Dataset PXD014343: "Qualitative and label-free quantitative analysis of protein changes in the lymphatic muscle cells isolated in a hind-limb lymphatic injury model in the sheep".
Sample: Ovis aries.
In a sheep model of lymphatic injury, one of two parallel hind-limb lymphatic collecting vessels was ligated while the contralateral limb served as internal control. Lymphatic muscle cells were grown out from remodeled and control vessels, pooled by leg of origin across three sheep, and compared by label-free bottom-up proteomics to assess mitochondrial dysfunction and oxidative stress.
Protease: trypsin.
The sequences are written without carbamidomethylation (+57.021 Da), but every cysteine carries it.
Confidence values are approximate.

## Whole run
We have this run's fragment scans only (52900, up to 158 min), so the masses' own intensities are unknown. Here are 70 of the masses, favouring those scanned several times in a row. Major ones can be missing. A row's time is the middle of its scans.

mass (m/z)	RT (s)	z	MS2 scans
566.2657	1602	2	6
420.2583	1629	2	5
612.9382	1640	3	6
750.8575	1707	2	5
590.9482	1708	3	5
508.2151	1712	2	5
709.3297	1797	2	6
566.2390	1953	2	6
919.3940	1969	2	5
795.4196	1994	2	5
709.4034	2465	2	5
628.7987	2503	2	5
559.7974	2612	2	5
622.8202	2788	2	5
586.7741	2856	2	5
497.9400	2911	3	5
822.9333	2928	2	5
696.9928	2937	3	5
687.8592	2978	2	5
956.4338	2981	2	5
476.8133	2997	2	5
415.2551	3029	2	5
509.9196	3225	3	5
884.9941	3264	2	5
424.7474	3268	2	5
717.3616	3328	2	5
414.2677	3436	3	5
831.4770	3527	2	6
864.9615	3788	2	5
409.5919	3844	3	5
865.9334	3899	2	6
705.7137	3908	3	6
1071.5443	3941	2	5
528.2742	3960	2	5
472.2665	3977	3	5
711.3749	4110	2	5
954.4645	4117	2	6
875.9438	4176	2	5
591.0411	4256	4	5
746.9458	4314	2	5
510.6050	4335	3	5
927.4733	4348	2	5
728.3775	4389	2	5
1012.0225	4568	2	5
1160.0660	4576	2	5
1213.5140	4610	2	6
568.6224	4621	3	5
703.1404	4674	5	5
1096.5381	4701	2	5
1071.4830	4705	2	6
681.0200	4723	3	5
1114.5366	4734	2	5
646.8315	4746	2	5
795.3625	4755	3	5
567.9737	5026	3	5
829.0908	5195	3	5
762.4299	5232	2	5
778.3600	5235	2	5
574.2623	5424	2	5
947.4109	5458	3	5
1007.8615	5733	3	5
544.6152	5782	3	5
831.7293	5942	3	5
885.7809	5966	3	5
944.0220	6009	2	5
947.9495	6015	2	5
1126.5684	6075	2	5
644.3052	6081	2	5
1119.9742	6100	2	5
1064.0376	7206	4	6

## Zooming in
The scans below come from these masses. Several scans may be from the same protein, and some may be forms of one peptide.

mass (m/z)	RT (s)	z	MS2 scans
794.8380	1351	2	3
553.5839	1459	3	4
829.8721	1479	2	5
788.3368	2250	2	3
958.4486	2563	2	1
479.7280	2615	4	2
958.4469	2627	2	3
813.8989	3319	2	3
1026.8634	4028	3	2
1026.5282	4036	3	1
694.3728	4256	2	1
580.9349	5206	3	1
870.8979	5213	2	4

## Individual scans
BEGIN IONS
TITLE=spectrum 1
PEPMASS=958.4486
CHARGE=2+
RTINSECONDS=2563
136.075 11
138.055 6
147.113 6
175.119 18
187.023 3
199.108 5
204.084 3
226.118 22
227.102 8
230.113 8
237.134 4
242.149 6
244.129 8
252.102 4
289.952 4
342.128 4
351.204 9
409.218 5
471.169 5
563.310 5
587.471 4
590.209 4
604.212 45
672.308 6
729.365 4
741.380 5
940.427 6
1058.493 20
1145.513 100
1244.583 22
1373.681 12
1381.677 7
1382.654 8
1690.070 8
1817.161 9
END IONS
Proposed peptide: SGVYQHVSGEMMGGHAIR
Chance of being right: 0.90
Next best: none
Marked peaks: 1145.513 y11, 226.118 b3-H2O, 1244.583 y12, 1058.493 y10, 175.119 y1, 136.075 Imm-Y, 244.129 b3, 672.308 b6, 741.380 y7, 237.134 HV internal

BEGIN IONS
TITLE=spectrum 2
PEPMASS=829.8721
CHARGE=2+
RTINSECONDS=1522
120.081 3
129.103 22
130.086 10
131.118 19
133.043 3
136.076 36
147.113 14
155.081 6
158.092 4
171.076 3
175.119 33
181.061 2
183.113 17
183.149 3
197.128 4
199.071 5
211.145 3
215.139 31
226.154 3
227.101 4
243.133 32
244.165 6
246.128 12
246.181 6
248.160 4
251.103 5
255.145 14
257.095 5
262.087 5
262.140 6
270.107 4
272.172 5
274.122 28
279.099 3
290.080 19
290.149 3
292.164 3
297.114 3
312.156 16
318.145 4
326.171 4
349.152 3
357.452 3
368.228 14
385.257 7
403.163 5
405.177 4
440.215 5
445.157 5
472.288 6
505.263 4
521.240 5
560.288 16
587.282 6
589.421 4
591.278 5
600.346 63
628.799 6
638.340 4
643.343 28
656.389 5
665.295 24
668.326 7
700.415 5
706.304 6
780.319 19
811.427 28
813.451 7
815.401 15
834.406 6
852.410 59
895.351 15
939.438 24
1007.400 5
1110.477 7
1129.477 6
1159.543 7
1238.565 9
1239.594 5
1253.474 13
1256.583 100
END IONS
Proposed peptide: ICEPGYSPSYKDDK
Chance of being right: 0.99
Next best: none
Marked peaks: 1256.583 y11, 852.410 y7, 136.076 Imm-Y, 274.122 b2, 939.438 y8, 129.103 y1-H2O, 147.113 y1, 246.128 a2, 130.086 y1-NH3, 1238.565 y11-H2O, 668.326 y5, 262.140 y2, 834.406 y7-H2O, 706.304 PSYKDD internal, 628.799 y11(2+), 403.163 b3, 591.278 PSYKD internal, 318.145 PGY internal, 505.263 y4, 405.177 PGYS internal, 133.043 Imm-C(cam)

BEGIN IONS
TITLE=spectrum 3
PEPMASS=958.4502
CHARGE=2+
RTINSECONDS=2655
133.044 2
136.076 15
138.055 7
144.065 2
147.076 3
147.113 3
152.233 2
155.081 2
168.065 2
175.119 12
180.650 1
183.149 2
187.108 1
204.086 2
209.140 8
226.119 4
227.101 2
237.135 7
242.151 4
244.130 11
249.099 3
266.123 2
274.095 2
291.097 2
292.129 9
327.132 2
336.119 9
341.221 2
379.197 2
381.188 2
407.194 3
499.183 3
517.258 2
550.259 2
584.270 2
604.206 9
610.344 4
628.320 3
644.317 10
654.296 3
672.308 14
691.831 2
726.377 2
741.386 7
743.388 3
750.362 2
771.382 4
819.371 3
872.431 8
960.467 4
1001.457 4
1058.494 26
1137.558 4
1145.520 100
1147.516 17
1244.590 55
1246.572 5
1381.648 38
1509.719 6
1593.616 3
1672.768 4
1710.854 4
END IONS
The same precursor as scan 1, but 2 min later. Shared peaks include that scan's b3, b6, y1, y7, y10, y11 and y12.
Proposed peptide: SGVYQHVSGEMMGGHAIR
Chance of being right: 0.99
Next best: none
Marked peaks: 1145.520 y11, 1244.590 y12, 1381.648 y13, 1058.494 y10, 136.076 Imm-Y, 672.308 b6, 175.119 y1, 244.130 b3, 644.317 a6, 292.129 YQ internal, 872.431 y8, 209.140 HV-CO internal, 237.135 HV internal, 741.386 y7, 1509.719 y14, 610.344 y6, 771.382 b7, 226.119 b3-H2O, 1672.768 y15, 1001.457 y9, 407.194 b4, 654.296 b6-H2O, 743.388 a7, 379.197 a4, 381.188 HVSG internal, 266.123 QH internal, 187.108 VS internal

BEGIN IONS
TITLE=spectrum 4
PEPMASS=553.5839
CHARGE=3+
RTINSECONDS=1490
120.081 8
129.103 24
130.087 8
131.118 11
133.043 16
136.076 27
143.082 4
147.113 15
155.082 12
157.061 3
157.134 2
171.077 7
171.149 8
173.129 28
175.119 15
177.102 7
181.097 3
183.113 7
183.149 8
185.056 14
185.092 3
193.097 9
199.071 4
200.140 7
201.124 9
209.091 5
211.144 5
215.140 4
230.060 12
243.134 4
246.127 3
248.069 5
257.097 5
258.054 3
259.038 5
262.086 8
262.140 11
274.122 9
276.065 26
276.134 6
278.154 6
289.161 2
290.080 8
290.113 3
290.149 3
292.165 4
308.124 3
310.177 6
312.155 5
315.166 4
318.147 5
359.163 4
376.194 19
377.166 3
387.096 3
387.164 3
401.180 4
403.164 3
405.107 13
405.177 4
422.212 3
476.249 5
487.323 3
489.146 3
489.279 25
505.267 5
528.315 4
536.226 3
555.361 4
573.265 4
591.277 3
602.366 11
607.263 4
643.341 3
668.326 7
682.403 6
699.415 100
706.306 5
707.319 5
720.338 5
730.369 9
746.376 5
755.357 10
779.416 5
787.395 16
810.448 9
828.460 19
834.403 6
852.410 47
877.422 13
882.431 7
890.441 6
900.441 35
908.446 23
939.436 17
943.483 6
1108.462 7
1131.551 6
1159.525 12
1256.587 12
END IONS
The same neutral mass as scan 2, at another charge. Shared peaks include that scan's b2, b3, y1, y2, y5, y7, y8 and y11.
Proposed peptide: ICEPGYSPSYKDDK
Chance of being right: 0.99
Next best: none
Marked peaks: 852.410 y7, 136.076 Imm-Y, 129.103 y1-H2O, 939.436 y8, 133.043 Imm-C(cam), 147.113 y1, 1256.587 y11, 1159.525 y10, 262.140 y2, 755.357 y6, 274.122 b2, 130.087 y1-NH3, 668.326 y5, 834.403 y7-H2O, 318.147 PGY internal, 476.249 PSYK internal, 706.306 PSYKDD internal, 405.177 PGYS internal, 377.166 y3, 246.127 a2, 290.113 GYS-H2O internal, 591.277 PSYKD internal, 403.164 b3, 308.124 GYS internal
Probable second peptide in the scan: CDEPILSNR (2+), giving 175.119 y1, 276.065 b2, 289.161 y2, 376.194 y3, 405.107 b3, 489.279 y4, 602.366 y5, 699.415 y6, 828.460 y7, 943.483 y8

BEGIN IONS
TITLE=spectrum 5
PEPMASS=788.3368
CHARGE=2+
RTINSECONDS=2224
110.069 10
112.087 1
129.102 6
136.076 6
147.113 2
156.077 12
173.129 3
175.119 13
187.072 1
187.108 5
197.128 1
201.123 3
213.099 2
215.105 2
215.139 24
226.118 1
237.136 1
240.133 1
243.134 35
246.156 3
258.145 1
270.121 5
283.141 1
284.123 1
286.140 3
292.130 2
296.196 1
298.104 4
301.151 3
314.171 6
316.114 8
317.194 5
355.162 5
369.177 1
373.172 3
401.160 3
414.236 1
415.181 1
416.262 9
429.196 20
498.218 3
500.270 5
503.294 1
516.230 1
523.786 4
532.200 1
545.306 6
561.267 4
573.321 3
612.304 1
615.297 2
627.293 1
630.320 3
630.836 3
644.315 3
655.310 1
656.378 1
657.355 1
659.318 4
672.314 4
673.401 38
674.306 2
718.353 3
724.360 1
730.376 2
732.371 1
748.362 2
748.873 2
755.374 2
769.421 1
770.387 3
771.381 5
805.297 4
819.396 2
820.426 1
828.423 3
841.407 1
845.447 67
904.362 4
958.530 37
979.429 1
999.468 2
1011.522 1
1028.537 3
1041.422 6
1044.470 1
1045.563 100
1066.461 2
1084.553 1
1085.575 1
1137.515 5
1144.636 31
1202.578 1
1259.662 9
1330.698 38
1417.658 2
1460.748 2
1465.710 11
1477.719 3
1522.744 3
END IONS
Relative to scan 1, this peptide measures about 340.22 Da lighter. Shared peaks include that scan's b6. Moved by the same mass: scan 1's y7 to 401.160 (y4 here), y11 to 805.297 (y8 here), y12 to 904.362 (y9 here).
Proposed peptide: SGVYQHVSGEMMGGH
Chance of being right: 0.80
Next best: another sequence or form [0.20]
Marked peaks: 156.077 y1, 110.069 Imm-H, 136.076 Imm-Y, 1041.422 y10, 270.121 y3, 771.381 b7, 904.362 y9, 805.297 y8, 672.314 b6, 401.160 y4, 644.315 a6, 213.099 y2, 532.200 y5, 1044.470 b10, 226.118 b3-H2O

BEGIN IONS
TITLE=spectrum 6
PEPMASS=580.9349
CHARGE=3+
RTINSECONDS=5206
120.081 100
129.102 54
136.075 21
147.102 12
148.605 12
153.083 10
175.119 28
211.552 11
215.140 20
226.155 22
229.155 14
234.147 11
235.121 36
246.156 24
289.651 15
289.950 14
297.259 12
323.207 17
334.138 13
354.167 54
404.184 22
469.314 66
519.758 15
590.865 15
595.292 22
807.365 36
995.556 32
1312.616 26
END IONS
Proposed peptide: DAFAADMVLPDSFDAR
Chance of being right: 0.90
Next best: none
Marked peaks: 120.081 Imm-F, 807.365 y7, 175.119 y1, 246.156 y2, 404.184 y7(2+), 595.292 y5, 334.138 b3

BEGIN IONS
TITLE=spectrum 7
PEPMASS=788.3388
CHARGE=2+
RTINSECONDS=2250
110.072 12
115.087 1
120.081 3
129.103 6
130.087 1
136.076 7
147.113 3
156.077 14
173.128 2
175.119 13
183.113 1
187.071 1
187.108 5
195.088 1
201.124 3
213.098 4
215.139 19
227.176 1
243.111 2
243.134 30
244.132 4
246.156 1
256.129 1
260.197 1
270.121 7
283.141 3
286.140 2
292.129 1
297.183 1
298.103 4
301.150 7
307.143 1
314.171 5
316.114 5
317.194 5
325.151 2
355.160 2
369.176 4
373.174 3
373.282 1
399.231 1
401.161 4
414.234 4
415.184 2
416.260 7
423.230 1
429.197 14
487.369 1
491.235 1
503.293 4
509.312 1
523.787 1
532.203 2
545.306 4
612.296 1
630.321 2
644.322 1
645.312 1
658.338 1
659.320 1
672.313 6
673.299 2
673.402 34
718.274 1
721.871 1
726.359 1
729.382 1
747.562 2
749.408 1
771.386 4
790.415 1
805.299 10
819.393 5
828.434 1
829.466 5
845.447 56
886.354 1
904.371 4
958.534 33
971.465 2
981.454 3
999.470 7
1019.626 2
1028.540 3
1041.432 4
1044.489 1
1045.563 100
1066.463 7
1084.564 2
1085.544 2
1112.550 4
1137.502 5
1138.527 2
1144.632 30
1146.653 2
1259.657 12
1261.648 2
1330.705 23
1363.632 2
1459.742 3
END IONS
Compared with scan 1, the neutral mass is about 340.22 Da lighter. Recurring here: scan 1's b3 and b6. Shifted by that mass: that scan's y7 to 401.161 (y4 here), y10 to 718.274 (y7 here), y11 to 805.299 (y8 here), y12 to 904.371 (y9 here).
Proposed peptide: SGVYQHVSGEMMGGH
Chance of being right: 0.90
Next best: none
Marked peaks: 156.077 y1, 110.072 Imm-H, 805.299 y8, 270.121 y3, 136.076 Imm-Y, 672.313 b6, 771.386 b7, 1041.432 y10, 244.132 b3, 904.371 y9, 213.098 y2, 401.161 y4, 673.299 b13-H2O(2+), 532.203 y5, 718.274 y7, 886.354 y9-H2O, 195.088 y2-H2O, 1044.489 b10, 644.322 a6

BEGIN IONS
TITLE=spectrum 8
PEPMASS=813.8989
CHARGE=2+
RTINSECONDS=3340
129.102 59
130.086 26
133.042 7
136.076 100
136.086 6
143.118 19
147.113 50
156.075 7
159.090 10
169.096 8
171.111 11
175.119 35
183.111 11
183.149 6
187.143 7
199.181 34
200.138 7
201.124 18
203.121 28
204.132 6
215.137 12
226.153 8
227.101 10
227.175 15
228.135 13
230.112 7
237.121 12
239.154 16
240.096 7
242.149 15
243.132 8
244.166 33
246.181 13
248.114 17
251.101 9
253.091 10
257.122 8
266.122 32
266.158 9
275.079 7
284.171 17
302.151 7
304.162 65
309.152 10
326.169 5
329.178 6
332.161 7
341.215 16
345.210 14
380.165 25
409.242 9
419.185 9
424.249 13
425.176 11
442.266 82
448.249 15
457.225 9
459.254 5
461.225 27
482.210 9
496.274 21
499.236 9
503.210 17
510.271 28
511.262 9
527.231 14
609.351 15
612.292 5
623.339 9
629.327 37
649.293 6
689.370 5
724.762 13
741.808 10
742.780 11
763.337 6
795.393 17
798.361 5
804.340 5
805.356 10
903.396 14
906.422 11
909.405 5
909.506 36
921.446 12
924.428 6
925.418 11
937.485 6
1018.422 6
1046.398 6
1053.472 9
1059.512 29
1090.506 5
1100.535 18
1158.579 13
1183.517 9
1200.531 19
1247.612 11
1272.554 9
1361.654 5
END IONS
Proposed peptide: AGHNFYNVDLSYVK
Chance of being right: 0.99
Next best: none
Marked peaks: 136.076 Imm-Y, 129.102 y1-H2O, 147.113 y1, 266.122 b3, 130.086 y1-NH3, 380.165 b4, 496.274 y4, 1200.531 b11-H2O, 1100.535 y9, 248.114 b3-H2O, 609.351 y5, 527.231 b5, 903.396 b8, 246.181 y2, 425.176 NFY internal, 1247.612 y10, 499.236 a5, 409.242 y3, 937.485 y8, 1018.422 b9, 1361.654 y11, 804.340 b7

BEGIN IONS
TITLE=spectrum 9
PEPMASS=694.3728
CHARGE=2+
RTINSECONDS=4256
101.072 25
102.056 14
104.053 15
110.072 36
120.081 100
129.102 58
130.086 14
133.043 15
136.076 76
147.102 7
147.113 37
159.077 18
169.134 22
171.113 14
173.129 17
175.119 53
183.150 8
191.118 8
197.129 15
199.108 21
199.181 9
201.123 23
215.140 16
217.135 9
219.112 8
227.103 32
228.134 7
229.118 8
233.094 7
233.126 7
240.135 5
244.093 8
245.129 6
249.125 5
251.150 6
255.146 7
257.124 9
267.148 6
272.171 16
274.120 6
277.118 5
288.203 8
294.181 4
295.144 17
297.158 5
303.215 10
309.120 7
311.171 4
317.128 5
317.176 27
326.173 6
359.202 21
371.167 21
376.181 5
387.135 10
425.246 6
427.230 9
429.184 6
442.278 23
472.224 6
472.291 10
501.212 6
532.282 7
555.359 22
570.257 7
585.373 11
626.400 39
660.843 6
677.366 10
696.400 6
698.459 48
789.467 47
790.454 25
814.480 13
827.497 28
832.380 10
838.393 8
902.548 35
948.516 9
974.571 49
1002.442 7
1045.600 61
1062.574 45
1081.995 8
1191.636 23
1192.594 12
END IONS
Proposed peptide: VPECLYALPGLR
Chance of being right: 0.99
Next best: none
Marked peaks: 136.076 Imm-Y, 175.119 y1, 789.467 y7, 1062.574 y9, 626.400 y6, 902.548 y8, 442.278 y4, 555.359 y5, 169.134 a2, 133.043 Imm-C(cam), 197.129 b2, 102.056 Imm-E, 387.135 PEC internal, 288.203 y2, 326.173 b3, 425.246 y4-NH3
Probable second peptide in the scan: ASGQAFELILSPR (2+), giving 159.077 b2, 272.171 y2, 359.202 y3, 472.291 y4, 585.373 y5, 698.459 y6, 827.497 y7, 974.571 y8, 1045.600 y9

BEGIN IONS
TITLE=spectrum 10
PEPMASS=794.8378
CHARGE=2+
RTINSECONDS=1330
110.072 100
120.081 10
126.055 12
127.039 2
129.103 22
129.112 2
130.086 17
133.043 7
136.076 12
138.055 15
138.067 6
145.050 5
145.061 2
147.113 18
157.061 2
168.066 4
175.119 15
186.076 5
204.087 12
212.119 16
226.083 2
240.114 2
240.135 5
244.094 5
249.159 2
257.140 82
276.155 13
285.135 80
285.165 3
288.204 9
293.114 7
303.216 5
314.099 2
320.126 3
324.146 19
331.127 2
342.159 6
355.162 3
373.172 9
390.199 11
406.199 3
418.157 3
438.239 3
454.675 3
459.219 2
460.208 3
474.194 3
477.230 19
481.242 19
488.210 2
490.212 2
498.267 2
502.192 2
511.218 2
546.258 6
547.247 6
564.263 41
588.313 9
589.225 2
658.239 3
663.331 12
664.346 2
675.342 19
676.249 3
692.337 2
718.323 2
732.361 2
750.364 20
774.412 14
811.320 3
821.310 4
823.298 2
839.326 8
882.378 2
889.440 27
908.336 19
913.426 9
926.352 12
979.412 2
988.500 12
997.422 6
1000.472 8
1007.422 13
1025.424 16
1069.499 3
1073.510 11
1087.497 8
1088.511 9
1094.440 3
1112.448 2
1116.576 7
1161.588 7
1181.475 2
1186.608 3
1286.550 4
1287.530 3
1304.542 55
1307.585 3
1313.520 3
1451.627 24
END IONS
Proposed peptide: HFGCSSYSVSSNEK
Chance of being right: 0.99
Next best: none
Marked peaks: 110.072 Imm-H, 257.140 a2, 285.135 b2, 1304.542 y12, 564.263 y5, 1451.627 y13, 129.103 y1-H2O, 750.364 y7, 908.336 b8-H2O, 477.230 y4, 324.146 b3-H2O, 147.113 y1, 130.086 y1-NH3, 1025.424 b9, 276.155 y2, 926.352 b8, 136.076 Imm-Y, 663.331 y6, 390.199 y3, 120.081 Imm-F, 913.426 y8, 373.172 y3-NH3, 1000.472 y9, 839.326 b7, 1087.497 y10, 133.043 Imm-C(cam), 997.422 a9, 546.258 y5-H2O, 342.159 b3, 244.094 NE internal, 821.310 b7-H2O, 1286.550 y12-H2O, 1094.440 b10-H2O, 811.320 a7, 1313.520 b12, 418.157 SSNE internal, 474.194 a4, 454.675 b8-H2O(2+), 1287.530 y12-NH3, 658.239 b6-H2O, 676.249 b6, 460.208 y4-NH3, 1112.448 b10, 1181.475 b11-H2O, 331.127 SNE internal, 732.361 y7-H2O, 459.219 y4-H2O, 226.083 NE-H2O internal, 589.225 b5, 502.192 b4

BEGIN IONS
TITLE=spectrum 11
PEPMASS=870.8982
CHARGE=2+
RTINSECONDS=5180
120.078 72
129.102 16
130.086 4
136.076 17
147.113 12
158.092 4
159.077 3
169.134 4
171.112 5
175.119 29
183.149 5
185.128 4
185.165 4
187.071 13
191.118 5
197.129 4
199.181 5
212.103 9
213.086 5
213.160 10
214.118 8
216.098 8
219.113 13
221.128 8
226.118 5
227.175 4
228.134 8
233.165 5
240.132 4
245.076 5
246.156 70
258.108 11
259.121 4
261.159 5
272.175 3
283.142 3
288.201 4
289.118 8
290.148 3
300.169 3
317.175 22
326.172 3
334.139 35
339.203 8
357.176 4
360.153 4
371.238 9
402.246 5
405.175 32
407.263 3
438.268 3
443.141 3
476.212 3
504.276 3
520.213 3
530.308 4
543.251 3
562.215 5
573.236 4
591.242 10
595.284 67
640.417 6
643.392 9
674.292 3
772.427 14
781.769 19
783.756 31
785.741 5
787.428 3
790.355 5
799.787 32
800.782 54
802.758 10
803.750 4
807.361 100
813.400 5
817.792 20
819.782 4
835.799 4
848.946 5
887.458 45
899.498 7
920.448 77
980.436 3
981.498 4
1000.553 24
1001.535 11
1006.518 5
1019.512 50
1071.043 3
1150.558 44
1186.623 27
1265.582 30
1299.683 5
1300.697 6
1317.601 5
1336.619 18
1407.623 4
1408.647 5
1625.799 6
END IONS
The same neutral mass as scan 6, at another charge and at about the same time. Shared peaks include that scan's b3, y1, y2, y5 and y7.
Proposed peptide: DAFAADMVLPDSFDAR
Chance of being right: 0.99
Next best: none
Marked peaks: 807.361 y7, 920.448 y8, 120.078 Imm-F, 246.156 y2, 595.284 y5, 1019.512 y9, 1150.558 y10, 334.139 b3, 405.175 b4, 1265.582 y11, 175.119 y1, 1336.619 y12, 187.071 b2, 219.113 AF internal, 258.108 AAD internal, 213.160 VL internal, 591.242 b6, 213.086 PD internal, 191.118 AF-CO internal, 562.215 PDSFD internal, 185.165 VL-CO internal, 573.236 b6-H2O, 158.092 y1-NH3, 326.172 LPD internal, 159.077 a2, 290.148 AFA internal, 476.212 b5

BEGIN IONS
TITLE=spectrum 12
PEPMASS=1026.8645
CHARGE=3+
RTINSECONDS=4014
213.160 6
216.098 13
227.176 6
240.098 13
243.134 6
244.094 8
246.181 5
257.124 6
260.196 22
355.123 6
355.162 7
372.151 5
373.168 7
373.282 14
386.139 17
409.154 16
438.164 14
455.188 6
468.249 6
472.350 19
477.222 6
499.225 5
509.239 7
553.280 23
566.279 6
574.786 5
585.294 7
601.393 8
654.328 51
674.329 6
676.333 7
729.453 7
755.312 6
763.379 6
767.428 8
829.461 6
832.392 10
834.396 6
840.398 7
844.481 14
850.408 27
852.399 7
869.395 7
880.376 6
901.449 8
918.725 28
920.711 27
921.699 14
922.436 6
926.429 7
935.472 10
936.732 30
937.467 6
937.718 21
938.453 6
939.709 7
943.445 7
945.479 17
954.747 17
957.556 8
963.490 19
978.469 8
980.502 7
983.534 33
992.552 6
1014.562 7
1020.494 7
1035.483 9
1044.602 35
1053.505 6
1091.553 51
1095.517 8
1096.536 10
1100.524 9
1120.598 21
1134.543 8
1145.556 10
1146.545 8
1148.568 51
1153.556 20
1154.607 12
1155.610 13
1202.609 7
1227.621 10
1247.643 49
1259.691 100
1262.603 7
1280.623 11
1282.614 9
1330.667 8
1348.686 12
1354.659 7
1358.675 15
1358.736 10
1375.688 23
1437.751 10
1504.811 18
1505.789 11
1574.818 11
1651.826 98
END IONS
Proposed peptide: LPEQHASSLQGVQQDTVSQSLDQEVLLK with an M+1 precursor
Chance of being right: 0.98
Next best: none
Marked peaks: 1259.691 y11, 1091.553 b10, 1148.568 b11, 1247.643 b12, 1044.602 y9, 850.408 b8, 1375.688 b13, 260.196 y2, 963.490 b9, 472.350 y4, 945.479 b9-H2O, 1358.675 b13-NH3, 373.282 y3, 844.481 y7, 1155.610 y10-NH3, 1574.818 y14, 1358.736 y12, 832.392 b8-H2O, 601.393 y5, 957.556 y8, 901.449 b17-NH3(2+), 355.162 PEQ internal, 676.333 b6, 729.453 y6, 763.379 b7, 566.279 b11-NH3(2+), 468.249 b4, 574.786 b11(2+), 372.151 QQD internal

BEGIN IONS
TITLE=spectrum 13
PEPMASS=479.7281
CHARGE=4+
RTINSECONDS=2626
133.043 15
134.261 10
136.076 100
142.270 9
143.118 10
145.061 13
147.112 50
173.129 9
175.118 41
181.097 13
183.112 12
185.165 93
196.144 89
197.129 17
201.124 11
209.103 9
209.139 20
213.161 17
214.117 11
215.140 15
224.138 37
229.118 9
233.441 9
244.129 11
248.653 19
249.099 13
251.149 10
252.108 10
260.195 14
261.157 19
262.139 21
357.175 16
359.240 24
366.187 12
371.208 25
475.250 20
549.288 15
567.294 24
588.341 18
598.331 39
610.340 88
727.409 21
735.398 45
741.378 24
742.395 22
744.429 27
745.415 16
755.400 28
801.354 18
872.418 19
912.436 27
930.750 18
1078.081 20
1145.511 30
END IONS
The same neutral mass as scan 1, in a different charge state. Shared peaks include that scan's b3, y1, y7 and y11.
Proposed peptide: SGVYQHVSGEMMGGHAIR
Chance of being right: 0.99
Next best: none
Marked peaks: 136.076 Imm-Y, 610.340 y6, 175.118 y1, 1145.511 y11, 359.240 y3, 741.378 y7, 872.418 y8, 248.653 y4(2+), 145.061 b2, 244.129 b3, 252.108 GGH internal

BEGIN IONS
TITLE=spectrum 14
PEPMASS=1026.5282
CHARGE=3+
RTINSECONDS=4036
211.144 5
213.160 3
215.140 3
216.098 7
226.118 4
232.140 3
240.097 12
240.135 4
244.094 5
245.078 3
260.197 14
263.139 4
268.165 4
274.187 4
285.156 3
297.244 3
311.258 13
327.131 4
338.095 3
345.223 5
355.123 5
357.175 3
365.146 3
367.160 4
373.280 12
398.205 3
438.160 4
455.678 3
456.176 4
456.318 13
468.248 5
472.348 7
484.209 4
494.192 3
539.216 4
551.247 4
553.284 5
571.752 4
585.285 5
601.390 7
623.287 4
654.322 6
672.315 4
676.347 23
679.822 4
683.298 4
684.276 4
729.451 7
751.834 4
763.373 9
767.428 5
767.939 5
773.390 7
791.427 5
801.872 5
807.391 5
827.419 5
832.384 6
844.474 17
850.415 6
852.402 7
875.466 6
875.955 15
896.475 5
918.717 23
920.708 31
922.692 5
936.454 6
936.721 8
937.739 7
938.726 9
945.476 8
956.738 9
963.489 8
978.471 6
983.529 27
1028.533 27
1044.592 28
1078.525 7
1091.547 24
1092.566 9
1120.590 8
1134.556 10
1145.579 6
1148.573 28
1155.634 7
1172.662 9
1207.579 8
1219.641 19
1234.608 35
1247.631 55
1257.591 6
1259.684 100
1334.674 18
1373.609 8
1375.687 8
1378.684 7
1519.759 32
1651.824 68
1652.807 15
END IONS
Proposed peptide: LPEQHASSLQGVQQDTVSQSLDQEVLLK
Chance of being right: 0.99
Next best: none
Marked peaks: 1259.684 y11, 1247.631 b12, 1148.573 b11, 1044.592 y9, 1091.547 b10, 676.347 b6, 1219.641 a12, 844.474 y7, 260.197 y2, 373.280 y3, 763.373 b7, 1172.662 y10, 963.489 b9, 945.476 b9-H2O, 1375.687 b13, 729.451 y6, 1155.634 y10-NH3, 472.348 y4, 601.390 y5, 850.415 b8, 832.384 b8-H2O, 211.144 b2, 468.248 b4, 357.175 LDQ internal, 285.156 QGV internal

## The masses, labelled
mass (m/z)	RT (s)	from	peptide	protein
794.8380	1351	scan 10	HFGCSSYSVSSNEK	CTSB
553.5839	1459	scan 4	ICEPGYSPSYKDDK	CTSB
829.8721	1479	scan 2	ICEPGYSPSYKDDK	CTSB
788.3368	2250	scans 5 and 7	SGVYQHVSGEMMGGH	CTSB
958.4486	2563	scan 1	SGVYQHVSGEMMGGHAIR	CTSB
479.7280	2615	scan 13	SGVYQHVSGEMMGGHAIR	CTSB
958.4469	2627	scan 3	SGVYQHVSGEMMGGHAIR	CTSB
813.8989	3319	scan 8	AGHNFYNVDLSYVK	CTSB
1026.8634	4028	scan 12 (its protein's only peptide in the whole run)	LPEQHASSLQGVQQDTVSQSLDQEVLLK with an M+1 precursor	Bcl-2 Bcl-2 homology region 1-3 domain-containing protein (A0A6P7E079) (rests on one peptide)
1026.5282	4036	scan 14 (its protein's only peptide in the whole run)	LPEQHASSLQGVQQDTVSQSLDQEVLLK	Bcl-2 Bcl-2 homology region 1-3 domain-containing protein (A0A6P7E079) (rests on one peptide)
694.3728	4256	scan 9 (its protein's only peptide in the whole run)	VPECLYALPGLR	FLII (rests on one peptide)
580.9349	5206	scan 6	DAFAADMVLPDSFDAR	CTSB
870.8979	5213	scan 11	DAFAADMVLPDSFDAR	CTSB

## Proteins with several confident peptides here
- Scans 1, 2, 3, 4, 6, 7, 8, 10, 11 and 13: 6 peptides of Cathepsin B (CTSB, P83205). These scans cover residues 43-56, 72-87, 210-237 and 264-281 of its 335 residues. Scan 5 may belong here too.